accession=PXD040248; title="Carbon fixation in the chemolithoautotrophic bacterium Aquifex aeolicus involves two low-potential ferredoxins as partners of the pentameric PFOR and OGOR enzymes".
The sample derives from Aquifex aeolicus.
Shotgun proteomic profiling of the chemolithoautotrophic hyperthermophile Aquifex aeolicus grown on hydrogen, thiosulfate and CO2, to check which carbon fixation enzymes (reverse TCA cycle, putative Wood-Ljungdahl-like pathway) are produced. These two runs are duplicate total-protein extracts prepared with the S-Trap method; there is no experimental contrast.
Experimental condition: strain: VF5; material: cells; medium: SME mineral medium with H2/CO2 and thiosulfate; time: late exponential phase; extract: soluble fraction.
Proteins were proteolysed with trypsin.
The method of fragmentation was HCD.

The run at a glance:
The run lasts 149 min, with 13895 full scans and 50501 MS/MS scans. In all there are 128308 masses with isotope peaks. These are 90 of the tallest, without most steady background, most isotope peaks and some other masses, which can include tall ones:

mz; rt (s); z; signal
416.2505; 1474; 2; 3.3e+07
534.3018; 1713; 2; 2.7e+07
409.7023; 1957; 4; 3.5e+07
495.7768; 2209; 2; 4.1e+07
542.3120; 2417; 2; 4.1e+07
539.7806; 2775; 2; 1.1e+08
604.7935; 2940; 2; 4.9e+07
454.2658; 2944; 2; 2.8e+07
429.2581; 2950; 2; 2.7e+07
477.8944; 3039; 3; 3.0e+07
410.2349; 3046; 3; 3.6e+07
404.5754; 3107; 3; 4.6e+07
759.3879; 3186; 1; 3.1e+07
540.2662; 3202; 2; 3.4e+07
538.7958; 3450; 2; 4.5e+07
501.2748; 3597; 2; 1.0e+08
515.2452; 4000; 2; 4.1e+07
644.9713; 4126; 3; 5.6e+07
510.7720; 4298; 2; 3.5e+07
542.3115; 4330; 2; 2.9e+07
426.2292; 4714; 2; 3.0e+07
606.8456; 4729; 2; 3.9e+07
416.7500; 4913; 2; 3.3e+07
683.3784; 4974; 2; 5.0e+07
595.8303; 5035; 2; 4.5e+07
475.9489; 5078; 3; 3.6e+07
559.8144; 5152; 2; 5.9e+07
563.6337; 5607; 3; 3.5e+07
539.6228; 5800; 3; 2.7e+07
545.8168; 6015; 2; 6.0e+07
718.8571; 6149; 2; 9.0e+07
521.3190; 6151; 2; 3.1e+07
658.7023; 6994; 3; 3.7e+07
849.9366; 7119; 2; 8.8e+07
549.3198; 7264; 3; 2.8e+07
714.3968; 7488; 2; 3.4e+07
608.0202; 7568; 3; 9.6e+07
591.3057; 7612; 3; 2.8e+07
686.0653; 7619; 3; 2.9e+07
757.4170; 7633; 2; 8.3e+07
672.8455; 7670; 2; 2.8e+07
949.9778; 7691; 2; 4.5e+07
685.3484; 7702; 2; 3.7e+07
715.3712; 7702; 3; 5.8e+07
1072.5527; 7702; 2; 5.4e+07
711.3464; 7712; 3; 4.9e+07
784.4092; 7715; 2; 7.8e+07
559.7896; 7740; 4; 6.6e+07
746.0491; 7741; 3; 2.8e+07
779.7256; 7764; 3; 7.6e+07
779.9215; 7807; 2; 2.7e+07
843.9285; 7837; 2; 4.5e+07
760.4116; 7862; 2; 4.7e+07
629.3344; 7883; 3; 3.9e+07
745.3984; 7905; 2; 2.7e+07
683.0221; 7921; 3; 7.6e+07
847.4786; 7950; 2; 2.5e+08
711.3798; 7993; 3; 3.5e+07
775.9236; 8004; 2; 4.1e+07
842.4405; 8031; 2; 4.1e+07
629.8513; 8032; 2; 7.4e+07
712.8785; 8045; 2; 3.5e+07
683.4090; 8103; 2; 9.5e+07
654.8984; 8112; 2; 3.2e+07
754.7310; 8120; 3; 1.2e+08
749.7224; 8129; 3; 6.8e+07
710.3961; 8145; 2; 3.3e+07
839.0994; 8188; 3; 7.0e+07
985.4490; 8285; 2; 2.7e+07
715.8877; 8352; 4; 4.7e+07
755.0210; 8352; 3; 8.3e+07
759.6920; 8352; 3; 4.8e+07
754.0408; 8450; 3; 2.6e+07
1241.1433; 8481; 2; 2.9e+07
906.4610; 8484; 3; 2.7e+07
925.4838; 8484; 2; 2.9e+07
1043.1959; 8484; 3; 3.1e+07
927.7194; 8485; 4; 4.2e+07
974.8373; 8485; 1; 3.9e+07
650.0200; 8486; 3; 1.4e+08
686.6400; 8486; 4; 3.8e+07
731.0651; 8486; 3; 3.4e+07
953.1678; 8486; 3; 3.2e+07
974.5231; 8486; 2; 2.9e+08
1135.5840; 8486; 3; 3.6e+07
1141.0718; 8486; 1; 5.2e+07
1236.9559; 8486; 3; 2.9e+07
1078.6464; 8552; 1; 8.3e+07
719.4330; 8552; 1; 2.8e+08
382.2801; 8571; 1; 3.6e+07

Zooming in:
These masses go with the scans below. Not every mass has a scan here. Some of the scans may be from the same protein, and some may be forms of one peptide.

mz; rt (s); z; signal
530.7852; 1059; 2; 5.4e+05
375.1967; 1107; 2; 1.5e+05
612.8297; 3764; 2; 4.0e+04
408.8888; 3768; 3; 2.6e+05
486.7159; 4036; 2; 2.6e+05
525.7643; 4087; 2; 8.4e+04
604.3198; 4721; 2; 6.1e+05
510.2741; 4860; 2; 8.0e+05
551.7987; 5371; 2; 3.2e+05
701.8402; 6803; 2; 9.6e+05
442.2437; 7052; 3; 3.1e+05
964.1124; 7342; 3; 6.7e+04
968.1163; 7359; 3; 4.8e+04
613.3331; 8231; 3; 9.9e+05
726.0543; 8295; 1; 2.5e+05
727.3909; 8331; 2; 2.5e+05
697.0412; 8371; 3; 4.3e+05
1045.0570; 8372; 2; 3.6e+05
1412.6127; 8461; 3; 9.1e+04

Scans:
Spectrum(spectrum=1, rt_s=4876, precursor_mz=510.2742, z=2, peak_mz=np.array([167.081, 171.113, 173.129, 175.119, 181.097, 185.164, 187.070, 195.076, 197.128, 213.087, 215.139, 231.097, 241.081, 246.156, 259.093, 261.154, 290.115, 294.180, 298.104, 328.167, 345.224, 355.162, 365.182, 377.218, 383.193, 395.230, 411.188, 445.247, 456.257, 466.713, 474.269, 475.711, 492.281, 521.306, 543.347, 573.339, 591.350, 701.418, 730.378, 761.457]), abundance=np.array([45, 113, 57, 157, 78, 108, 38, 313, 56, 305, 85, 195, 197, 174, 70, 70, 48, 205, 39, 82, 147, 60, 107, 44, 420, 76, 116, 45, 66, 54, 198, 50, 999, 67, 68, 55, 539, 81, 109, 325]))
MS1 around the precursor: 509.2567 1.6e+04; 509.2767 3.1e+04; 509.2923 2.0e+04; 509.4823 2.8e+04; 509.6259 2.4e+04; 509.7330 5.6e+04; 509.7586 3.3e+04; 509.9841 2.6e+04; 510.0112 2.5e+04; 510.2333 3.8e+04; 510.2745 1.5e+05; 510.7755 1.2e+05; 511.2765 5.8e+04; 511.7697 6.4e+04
Putative IDs: {"EEGIVPTFK": "secure, 99%"}
Protein: Carbamoyl phosphate synthase large chain, N-terminal section (carB1, O67869)
Peak identities:
ion	m/z
y2	294.180
y3	395.230
y4	492.281
y5	591.350
y7	761.457
b2	259.093
y3-H2O	377.218
y4-H2O	474.269
y5-H2O	573.339
b2-H2O	241.081
b3-H2O	298.104
b4-H2O	411.188
a2	231.097
internal-GI	171.113
internal-EG	187.070
internal-VP	197.128
internal-VPTF	445.247

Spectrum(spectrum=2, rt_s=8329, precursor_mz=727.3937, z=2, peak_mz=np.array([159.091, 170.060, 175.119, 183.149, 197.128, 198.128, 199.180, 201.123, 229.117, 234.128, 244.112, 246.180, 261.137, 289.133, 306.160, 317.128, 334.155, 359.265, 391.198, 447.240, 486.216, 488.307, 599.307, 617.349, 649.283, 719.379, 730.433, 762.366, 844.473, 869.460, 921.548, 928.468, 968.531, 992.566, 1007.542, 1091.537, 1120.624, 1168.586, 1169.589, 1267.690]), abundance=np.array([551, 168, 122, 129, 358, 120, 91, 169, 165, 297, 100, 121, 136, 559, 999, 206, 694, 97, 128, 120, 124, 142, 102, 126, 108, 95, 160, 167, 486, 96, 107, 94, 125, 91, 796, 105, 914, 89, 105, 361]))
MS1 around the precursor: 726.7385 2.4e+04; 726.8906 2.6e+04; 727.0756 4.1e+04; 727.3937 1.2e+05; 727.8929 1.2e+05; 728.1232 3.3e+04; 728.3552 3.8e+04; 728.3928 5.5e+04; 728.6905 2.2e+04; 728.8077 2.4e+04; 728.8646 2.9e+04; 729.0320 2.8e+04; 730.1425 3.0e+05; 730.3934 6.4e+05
Putative IDs: {"WFLYNIEEIVK": "probable, 90%"}
Protein: Carbamoyl phosphate synthase large chain, N-terminal section (carB1, O67869)
Peak identities:
ion	m/z
y2	246.180
y3	359.265
y4	488.307
y5	617.349
y6	730.433
y7	844.473
y8	1007.542
y9	1120.624
y10	1267.690
b2	334.155
b3	447.240
a2	306.160
internal-LYN	391.198
internal-NIEE	486.216
imm. W	159.091

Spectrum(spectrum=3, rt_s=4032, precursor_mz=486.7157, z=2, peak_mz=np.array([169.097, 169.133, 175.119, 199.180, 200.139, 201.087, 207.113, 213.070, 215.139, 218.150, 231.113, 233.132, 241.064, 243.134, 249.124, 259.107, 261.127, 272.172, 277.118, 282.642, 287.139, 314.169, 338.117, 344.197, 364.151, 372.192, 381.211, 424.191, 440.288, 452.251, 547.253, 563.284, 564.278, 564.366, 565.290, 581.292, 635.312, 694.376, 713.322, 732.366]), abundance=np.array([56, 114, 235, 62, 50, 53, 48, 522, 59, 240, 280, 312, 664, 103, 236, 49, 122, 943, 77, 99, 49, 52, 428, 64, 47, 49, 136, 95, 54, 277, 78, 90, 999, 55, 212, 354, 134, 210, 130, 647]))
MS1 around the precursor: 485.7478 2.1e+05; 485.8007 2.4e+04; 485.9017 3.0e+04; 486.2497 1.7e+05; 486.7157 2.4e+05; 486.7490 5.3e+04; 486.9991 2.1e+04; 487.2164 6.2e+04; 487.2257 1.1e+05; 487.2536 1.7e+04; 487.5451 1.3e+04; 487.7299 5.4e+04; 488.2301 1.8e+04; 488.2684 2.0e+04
Putative IDs: no peptide assigned

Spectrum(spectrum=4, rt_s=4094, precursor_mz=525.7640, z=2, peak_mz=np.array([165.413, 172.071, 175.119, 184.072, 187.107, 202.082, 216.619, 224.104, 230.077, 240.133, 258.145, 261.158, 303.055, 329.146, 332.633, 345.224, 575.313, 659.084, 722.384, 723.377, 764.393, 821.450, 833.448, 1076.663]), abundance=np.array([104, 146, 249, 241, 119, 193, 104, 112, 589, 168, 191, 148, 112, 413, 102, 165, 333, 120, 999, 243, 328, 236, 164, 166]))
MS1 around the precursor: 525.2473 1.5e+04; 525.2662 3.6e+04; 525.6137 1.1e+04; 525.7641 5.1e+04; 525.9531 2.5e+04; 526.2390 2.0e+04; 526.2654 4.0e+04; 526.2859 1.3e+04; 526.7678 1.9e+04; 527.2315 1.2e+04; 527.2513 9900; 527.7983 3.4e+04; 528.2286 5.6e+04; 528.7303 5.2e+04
Putative IDs: {"DNVGKENFK": "probable, 90%"}
Protein: Lysine--tRNA ligase (lysS, A0A9D0YPC2)
Peak identities:
ion	m/z
y6	722.384
y7	821.450
b2	230.077
b3	329.146
a2	202.082
internal-KE-H2O	240.133
internal-KE	258.145

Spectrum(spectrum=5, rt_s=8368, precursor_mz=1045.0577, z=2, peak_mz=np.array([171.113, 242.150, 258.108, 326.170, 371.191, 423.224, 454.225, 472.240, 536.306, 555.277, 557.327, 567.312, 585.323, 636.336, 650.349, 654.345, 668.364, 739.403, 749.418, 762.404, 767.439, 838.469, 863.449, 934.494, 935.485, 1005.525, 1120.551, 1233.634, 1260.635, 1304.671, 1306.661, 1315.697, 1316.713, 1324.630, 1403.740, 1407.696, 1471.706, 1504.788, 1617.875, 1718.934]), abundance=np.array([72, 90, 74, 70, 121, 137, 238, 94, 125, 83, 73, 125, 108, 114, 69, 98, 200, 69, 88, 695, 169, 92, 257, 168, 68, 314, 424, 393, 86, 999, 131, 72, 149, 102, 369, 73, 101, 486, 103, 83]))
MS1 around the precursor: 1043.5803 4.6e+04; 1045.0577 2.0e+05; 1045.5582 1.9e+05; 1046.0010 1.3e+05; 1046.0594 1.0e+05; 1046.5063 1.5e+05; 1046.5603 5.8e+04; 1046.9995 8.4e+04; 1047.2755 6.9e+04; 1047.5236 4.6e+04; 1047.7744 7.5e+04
Putative IDs: {"LGAETLTVALDAATPELFEK": "secure, 99%"}
Protein: Radical SAM core domain-containing protein (aq_1958, O67770)
Peak identities:
ion	m/z
y3	423.224
y4	536.306
y6	762.404
y7	863.449
y8	934.494
y9	1005.525
y10	1120.551
y11	1233.634
y12	1304.671
y13	1403.740
y14	1504.788
y15	1617.875
y16	1718.934
b2	171.113
b3	242.150
b4	371.191
b5	472.240
b6	585.323
b5-H2O	454.225
b6-H2O	567.312
b7-H2O	668.364
b9-H2O	838.469
a6	557.327
internal-GAE	258.108

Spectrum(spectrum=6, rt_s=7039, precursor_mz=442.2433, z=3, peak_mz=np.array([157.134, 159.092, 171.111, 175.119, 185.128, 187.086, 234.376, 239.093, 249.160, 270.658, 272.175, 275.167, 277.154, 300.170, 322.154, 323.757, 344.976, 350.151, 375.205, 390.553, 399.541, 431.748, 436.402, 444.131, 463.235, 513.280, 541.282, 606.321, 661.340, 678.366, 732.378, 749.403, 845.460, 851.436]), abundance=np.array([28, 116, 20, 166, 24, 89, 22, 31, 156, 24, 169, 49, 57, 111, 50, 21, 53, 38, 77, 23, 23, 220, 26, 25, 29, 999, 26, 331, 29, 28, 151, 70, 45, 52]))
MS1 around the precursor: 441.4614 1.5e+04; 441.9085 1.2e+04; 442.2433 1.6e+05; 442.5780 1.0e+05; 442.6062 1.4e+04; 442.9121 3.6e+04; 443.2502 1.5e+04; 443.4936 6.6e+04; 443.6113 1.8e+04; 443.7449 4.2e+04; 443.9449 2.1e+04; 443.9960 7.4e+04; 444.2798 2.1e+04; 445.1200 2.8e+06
Putative IDs: {"LWYIAEAFRR": "secure, 99%"}
Protein: Carbamoyl phosphate synthase large chain, N-terminal section (carB1, O67869)
Peak identities:
ion	m/z
y1	175.119
y4²⁺	275.167
y5	678.366
y6	749.403
y6²⁺	375.205
y7²⁺	431.748
y8²⁺	513.280
y9²⁺	606.321
b2	300.170
b3	463.235
y5-NH3	661.340
y6-NH3	732.378
y7-NH3	845.460
a2	272.175
internal-IA-CO	157.134
internal-IA	185.128
internal-YI-CO	249.160
internal-YI	277.154
internal-WY-CO	322.154
internal-WY	350.151
imm. W	159.092

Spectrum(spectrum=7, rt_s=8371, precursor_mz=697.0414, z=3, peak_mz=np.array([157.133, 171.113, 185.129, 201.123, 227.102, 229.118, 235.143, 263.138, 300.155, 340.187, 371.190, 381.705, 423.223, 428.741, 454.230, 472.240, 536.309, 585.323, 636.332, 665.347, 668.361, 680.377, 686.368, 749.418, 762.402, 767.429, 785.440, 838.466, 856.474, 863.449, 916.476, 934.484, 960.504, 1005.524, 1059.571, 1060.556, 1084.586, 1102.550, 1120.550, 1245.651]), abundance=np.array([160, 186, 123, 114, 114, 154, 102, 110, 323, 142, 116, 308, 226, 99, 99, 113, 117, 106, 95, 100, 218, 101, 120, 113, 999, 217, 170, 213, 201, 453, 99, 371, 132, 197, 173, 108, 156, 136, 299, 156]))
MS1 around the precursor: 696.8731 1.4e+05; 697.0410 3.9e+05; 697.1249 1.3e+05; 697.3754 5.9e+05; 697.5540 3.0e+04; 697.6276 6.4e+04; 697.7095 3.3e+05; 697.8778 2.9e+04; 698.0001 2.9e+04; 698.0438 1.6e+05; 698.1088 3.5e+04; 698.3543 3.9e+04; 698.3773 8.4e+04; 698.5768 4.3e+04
The same neutral mass as scan 5, at another charge and at about the same time. Shared peaks include scan 5's b6, y3, y4, y6, y7, y8, y9 and y10.
Putative IDs: {"LGAETLTVALDAATPELFEK": "secure, 99%"}
Protein: Radical SAM core domain-containing protein (aq_1958, O67770)
Peak identities:
ion	m/z
y3	423.223
y4	536.309
y5	665.347
y6	762.402
y6²⁺	381.705
y7	863.449
y8	934.484
y9	1005.524
y10	1120.550
b2	171.113
b4	371.190
b5	472.240
b6	585.323
b7	686.368
b8	785.440
b9	856.474
b11	1084.586
y8-H2O	916.476
b5-H2O	454.230
b7-H2O	668.361
b8-H2O	767.429
b9-H2O	838.466
internal-AL-CO	157.133
internal-AL	185.129
internal-TV	201.123
internal-PE	227.102
internal-LD	229.118
internal-ALD	300.155
internal-PEL	340.187

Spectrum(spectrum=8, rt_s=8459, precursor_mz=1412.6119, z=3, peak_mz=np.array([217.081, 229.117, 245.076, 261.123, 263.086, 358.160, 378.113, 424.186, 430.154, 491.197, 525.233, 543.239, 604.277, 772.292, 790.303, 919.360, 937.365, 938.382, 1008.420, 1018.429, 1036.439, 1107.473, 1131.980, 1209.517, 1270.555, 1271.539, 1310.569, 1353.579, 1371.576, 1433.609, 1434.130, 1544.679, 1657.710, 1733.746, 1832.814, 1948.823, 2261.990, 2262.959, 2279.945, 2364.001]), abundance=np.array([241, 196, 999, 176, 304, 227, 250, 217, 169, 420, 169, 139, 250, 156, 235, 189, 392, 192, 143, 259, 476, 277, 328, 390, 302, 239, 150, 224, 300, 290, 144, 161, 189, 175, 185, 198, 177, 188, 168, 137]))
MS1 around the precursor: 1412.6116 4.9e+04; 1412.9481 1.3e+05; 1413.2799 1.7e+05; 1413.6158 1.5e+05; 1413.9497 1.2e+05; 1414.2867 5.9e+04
Putative IDs: {"GVDTC[Carbamidomethyl]AGEFVAYTPYYYSSYERPYYTVDGQEILDED": "probable, 90%"}
Protein: Carbamoyl phosphate synthase large chain, N-terminal section (carB1, O67869)
Peak identities:
ion	m/z
y2	263.086
y3	378.113
y4	491.197
y5	604.277
b8	790.303
b9	937.365
b10	1036.439
b11	1107.473
b12	1270.555
b13	1371.576
y2-H2O	245.076
y19-NH3	2261.990
b8-H2O	772.292
b9-H2O	919.360
b10-H2O	1018.429
b13-H2O	1353.579
internal-DT	217.081
internal-LD	229.117
internal-PY	261.123
internal-LDE	358.160
internal-PYY	424.186
internal-DGQE	430.154
internal-YTPY	525.233

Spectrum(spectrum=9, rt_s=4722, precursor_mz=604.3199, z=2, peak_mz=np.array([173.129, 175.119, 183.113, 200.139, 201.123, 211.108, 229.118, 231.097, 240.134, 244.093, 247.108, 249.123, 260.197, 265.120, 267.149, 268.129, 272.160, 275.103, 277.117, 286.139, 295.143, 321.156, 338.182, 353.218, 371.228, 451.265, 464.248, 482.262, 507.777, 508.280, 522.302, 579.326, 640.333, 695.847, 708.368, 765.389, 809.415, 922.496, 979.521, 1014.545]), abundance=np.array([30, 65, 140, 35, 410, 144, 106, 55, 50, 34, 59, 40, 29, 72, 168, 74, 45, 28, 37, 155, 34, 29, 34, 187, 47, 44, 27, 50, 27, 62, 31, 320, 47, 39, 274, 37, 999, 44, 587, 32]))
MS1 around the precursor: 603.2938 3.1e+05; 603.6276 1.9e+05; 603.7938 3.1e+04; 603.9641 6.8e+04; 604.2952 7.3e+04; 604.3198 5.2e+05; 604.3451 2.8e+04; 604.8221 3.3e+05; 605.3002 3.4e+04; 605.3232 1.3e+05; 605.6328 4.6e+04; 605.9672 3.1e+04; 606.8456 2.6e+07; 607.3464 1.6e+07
Putative IDs: {"EVGITEGAIYR": "secure, 99%"}
Protein: Transcriptional regulator (TetR/AcrR family) (acrR2, O67927)
Peak identities:
ion	m/z
y1	175.119
y2	338.182
y3	451.265
y4	522.302
y5	579.326
y6	708.368
y7	809.415
y8	922.496
y9	979.521
b2	229.118
b3	286.139
y2-NH3	321.156
b2-H2O	211.108
b3-H2O	268.129
b5-H2O	482.262
a2	201.123
internal-TE	231.097
internal-GIT	272.160
internal-VGIT	371.228

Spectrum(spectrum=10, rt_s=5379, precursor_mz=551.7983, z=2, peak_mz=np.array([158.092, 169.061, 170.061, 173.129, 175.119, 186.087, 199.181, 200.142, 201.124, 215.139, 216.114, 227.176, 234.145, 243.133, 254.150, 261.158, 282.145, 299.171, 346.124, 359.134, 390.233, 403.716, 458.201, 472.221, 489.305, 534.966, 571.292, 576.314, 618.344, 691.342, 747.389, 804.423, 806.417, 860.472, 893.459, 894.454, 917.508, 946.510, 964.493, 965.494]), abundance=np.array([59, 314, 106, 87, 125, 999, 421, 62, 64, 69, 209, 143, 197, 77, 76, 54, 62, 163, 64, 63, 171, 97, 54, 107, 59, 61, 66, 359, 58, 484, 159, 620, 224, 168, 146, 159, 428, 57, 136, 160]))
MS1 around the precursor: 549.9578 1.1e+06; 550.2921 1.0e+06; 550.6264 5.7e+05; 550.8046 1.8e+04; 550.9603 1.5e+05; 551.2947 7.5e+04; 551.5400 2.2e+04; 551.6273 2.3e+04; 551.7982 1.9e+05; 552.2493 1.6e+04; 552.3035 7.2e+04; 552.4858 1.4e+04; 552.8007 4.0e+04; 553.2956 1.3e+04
Putative IDs: {"GQIIDWGVSK": "secure, 99%"}
Protein: Radical SAM core domain-containing protein (aq_1958, O67770)
Peak identities:
ion	m/z
y2	234.145
y4	390.233
y5	576.314
y6	691.342
y7	804.423
y8	917.508
b2	186.087
b3	299.171
b2-NH3	169.061
b3-NH3	282.145
a2	158.092
internal-II-CO	199.181
internal-II	227.176
internal-DWG	359.134
internal-DWGV	458.201
internal-IDWG	472.221

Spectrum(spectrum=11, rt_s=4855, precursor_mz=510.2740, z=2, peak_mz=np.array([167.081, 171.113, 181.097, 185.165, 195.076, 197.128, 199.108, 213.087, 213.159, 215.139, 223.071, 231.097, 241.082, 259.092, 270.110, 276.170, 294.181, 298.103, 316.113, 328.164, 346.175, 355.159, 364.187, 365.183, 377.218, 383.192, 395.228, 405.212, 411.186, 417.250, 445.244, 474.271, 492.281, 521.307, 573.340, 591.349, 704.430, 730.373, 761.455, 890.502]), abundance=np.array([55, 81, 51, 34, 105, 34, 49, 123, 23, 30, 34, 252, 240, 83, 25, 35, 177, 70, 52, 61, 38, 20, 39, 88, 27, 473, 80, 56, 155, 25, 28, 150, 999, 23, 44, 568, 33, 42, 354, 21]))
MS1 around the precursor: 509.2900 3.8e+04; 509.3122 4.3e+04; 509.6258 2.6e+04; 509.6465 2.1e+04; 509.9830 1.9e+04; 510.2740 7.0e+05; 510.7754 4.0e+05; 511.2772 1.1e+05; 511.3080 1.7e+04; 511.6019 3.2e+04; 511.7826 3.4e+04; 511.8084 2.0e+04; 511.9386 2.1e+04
Same precursor as scan 1 and at about the same time. The peaks in common include that scan's b2, y2, y3, y4, y5 and y7.
Putative IDs: {"EEGIVPTFK": "secure, 99%"}
Protein: Carbamoyl phosphate synthase large chain, N-terminal section (carB1, O67869)
Peak identities:
ion	m/z
y2	294.181
y3	395.228
y4	492.281
y5	591.349
y6	704.430
y7	761.455
y8	890.502
b2	259.092
b3	316.113
y2-H2O	276.170
y3-H2O	377.218
y4-H2O	474.271
y5-H2O	573.340
b2-H2O	241.082
b3-H2O	298.103
b4-H2O	411.186
a2	231.097
internal-GI	171.113
internal-PT-H2O	181.097
internal-IV-CO	185.165
internal-VP	197.128
internal-PT	199.108
internal-IV	213.159
internal-PTF-H2O	328.164
internal-PTF	346.175
internal-VPTF	445.244

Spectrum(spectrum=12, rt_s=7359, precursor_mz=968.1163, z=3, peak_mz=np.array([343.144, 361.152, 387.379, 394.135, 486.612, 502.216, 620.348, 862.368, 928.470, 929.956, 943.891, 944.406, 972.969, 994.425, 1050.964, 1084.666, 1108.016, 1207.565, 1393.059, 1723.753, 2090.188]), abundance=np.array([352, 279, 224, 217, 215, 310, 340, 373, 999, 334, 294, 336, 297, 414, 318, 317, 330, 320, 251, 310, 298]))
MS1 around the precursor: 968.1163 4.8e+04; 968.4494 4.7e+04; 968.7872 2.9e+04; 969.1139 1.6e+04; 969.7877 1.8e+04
Putative IDs: {"LSC[Carbamidomethyl]INTLLTYPSGC[Propionamide]HATC[Carbamidomethyl]AYC[Carbamidomethyl]GLQK": "outside chance, 30%"}
Protein: Radical SAM core domain-containing protein (aq_1958, O67770), if the peptide is right
Peak identities:
ion	m/z
y15²⁺	862.368
y16²⁺	943.891
y17²⁺	994.425
y18²⁺	1050.964
b3	361.152
b3-H2O	343.144

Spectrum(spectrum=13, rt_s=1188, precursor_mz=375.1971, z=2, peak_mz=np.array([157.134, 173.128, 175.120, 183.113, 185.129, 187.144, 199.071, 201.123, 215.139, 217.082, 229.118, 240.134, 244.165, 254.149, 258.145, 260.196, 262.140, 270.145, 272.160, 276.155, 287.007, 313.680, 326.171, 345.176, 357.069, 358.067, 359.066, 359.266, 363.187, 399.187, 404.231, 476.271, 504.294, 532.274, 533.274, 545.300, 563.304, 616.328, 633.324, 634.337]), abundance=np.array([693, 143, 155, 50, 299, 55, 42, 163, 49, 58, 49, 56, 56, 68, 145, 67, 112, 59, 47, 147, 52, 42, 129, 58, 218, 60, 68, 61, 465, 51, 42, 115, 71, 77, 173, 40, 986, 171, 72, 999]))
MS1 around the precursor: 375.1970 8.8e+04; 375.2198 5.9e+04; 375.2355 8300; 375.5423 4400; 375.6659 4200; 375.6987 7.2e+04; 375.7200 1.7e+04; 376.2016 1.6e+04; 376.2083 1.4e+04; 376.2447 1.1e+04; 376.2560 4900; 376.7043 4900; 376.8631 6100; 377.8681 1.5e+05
Putative IDs: no confident match

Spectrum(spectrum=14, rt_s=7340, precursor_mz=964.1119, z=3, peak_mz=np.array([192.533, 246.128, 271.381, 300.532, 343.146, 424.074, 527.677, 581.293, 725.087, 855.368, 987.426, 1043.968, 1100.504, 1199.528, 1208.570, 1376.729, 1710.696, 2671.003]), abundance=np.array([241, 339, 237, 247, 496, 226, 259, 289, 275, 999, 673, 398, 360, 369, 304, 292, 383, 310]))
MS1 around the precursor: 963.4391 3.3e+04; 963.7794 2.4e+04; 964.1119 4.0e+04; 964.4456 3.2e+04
Putative IDs: {"LSC[Carbamidomethyl]INTLLTYPSGC[Carbamidomethyl]HATC[Carbamidomethyl]AYC[Carbamidomethyl]GLQK with an M+2 precursor": "uncertain, 55%"}
Protein: Radical SAM core domain-containing protein (aq_1958, O67770), if the peptide is right
Peak identities:
ion	m/z
y9	1100.504
y15²⁺	855.368
y17²⁺	987.426
y18²⁺	1043.968
y21-NH3²⁺	1199.528
b3-H2O	343.146

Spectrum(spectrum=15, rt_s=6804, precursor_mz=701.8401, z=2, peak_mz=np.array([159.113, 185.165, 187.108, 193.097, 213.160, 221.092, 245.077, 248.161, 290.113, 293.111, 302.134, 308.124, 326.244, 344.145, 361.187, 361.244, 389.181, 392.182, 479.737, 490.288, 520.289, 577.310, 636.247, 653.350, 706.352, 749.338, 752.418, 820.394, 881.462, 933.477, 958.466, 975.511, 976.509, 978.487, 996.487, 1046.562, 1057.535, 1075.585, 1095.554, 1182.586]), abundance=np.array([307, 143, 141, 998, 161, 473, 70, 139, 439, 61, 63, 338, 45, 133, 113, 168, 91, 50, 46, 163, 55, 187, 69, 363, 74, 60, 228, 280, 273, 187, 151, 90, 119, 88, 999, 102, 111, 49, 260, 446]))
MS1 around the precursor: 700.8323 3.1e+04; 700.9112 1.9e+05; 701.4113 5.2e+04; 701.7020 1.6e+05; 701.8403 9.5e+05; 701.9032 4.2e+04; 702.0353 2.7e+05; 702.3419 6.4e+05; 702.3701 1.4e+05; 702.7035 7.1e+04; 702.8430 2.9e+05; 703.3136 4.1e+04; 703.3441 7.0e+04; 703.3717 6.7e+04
Putative IDs: {"GYSVDEVYELTK": "secure, 99%"}
Protein: Carbamoyl phosphate synthase large chain, N-terminal section (carB1, O67869)
Peak identities:
ion	m/z
y2	248.161
y3	361.244
y4	490.288
y5	653.350
y6	752.418
y7	881.462
y8	996.487
y9	1095.554
y10	1182.586
b2	221.092
b3	308.124
b3-H2O	290.113
b4-H2O	389.181
a2	193.097
internal-SV-CO	159.113
internal-SV	187.108
internal-DE	245.077
internal-YE	293.111
internal-SVD	302.134
internal-VDE	344.145
internal-EVY	392.182
Another precursor seems to contribute: C[Carbamidomethyl]IKEIEAGGVLINEGPTFR (3+), giving y4 520.289, y5 577.310, y6 706.352, y7 820.394, y8 933.477, b9 958.466, y9 1046.562, b10 1057.535

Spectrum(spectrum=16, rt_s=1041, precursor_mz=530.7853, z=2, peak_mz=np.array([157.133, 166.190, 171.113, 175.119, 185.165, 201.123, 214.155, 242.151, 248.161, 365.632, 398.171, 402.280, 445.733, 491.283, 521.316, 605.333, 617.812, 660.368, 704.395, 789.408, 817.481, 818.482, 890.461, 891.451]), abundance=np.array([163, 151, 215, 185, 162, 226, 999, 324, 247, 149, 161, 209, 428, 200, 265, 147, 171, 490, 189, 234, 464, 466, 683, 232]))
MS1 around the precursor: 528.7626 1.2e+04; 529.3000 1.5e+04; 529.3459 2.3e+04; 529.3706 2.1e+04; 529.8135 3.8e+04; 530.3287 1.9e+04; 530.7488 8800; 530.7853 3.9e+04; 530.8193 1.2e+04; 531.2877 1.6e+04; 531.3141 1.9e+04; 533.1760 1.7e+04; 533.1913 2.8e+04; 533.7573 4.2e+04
Putative IDs: {"GITEEEVRK": "secure, 99%"}
Protein: Carbamoyl phosphate synthase large chain, N-terminal section (carB1, O67869)
Peak identities:
ion	m/z
y3	402.280
y5	660.368
y6	789.408
y7	890.461
y7²⁺	445.733
b2	171.113

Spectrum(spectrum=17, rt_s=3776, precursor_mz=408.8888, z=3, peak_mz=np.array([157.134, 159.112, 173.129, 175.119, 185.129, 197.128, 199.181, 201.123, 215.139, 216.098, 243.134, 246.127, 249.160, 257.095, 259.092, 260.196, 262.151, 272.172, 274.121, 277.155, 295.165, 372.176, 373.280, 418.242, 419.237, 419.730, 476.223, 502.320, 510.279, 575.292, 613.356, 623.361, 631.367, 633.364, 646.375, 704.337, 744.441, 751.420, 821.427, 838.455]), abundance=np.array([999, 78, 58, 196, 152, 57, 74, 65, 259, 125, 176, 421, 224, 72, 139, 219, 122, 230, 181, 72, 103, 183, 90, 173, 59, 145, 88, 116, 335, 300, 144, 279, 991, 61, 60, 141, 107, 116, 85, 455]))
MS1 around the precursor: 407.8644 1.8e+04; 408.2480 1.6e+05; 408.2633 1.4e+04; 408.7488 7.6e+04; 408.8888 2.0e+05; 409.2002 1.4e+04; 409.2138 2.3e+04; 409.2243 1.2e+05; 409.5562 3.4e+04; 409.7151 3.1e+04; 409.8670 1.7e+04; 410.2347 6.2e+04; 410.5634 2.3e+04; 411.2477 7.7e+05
Putative IDs: {"LC[Carbamidomethyl]ISQITHPR": "secure, 99%"}
Protein: Radical SAM core domain-containing protein (aq_1958, O67770)
Peak identities:
ion	m/z
y1	175.119
y2	272.172
y4	510.279
y5	623.361
y6	751.420
y7	838.455
y7²⁺	419.730
b2	274.121
y7-NH3	821.427
a2	246.127

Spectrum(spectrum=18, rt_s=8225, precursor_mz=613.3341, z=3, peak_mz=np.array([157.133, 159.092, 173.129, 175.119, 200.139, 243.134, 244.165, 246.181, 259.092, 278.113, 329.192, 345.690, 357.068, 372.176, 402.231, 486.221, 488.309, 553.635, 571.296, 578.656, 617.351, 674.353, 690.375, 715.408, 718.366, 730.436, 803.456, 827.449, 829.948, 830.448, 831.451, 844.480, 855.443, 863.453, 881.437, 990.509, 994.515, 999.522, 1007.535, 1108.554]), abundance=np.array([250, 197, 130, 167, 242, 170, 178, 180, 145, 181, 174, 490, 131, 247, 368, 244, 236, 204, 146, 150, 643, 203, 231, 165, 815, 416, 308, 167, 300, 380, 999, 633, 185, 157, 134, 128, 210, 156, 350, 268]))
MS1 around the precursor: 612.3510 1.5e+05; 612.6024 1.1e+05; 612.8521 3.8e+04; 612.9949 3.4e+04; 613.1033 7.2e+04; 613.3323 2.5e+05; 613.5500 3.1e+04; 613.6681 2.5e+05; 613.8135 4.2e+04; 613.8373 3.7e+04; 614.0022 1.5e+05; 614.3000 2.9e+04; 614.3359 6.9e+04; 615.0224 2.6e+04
Against scan 2, this peptide measures about 384.21 Da heavier. Shared peaks include scan 2's y2, y4, y5, y6, y7 and y8. Shifted by that mass: scan 2's b2 to 718.366 (b5 here), b3 to 831.451 (b6 here).
Putative IDs: {"IDRWFLYNIEEIVK": "secure, 99%"}
Protein: Carbamoyl phosphate synthase large chain, N-terminal section (carB1, O67869)
Peak identities:
ion	m/z
y2	246.181
y4	488.309
y5	617.351
y6	730.436
y7	844.480
y8	1007.535
b4	571.296
b5	718.366
b6	831.451
b7	994.515
b8	1108.554
y7-NH3	827.449
y8-NH3	990.509
a5	690.375
a6	803.456
internal-IE	243.134
internal-EE	259.092
internal-YN	278.113
internal-IEE	372.176
internal-NIEE	486.221
imm. W	159.092

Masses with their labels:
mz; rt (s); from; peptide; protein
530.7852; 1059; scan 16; GITEEEVRK; carB1
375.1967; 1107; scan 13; unlabelled; -
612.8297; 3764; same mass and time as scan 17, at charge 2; LC[Carbamidomethyl]ISQITHPR; Radical SAM core domain-containing protein (O67770)
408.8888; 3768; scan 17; LC[Carbamidomethyl]ISQITHPR; Radical SAM core domain-containing protein (O67770)
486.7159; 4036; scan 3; unlabelled; -
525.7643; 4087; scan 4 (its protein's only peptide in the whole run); DNVGKENFK; lysS (rests on one peptide)
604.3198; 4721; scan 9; EVGITEGAIYR; acrR2
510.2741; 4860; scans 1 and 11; EEGIVPTFK; carB1
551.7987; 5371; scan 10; GQIIDWGVSK; Radical SAM core domain-containing protein (O67770)
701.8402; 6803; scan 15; GYSVDEVYELTK; carB1
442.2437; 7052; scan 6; LWYIAEAFRR; carB1
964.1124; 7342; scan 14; LSC[Carbamidomethyl]INTLLTYPSGC[Carbamidomethyl]HATC[Carbamidomethyl]AYC[Carbamidomethyl]GLQK with an M+2 precursor (uncertain); Radical SAM core domain-containing protein (O67770), if the peptide is right
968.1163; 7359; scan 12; LSC[Carbamidomethyl]INTLLTYPSGC[Propionamide]HATC[Carbamidomethyl]AYC[Carbamidomethyl]GLQK (only a guess); Radical SAM core domain-containing protein (O67770), if the peptide is right
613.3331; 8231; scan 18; IDRWFLYNIEEIVK; carB1
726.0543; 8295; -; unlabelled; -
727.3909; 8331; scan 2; WFLYNIEEIVK; carB1
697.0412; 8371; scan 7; LGAETLTVALDAATPELFEK; Radical SAM core domain-containing protein (O67770)
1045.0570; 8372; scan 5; LGAETLTVALDAATPELFEK; Radical SAM core domain-containing protein (O67770)
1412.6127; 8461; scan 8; GVDTC[Carbamidomethyl]AGEFVAYTPYYYSSYERPYYTVDGQEILDED; carB1

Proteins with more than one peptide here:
- Scans 1, 2, 6, 8, 11, 15, 16 and 18: 7 peptides of Carbamoyl phosphate synthase large chain, N-terminal section (carB1, O67869). These scans cover residues 433-468, 501-509 and 513-557 of its 557 residues.
- Scans 5, 7, 10 and 17: 3 peptides of Radical SAM core domain-containing protein (aq_1958, O67770). These scans cover residues 103-112, 154-173 and 283-292 of its 372 residues. Scans 12 and 14 may belong here too.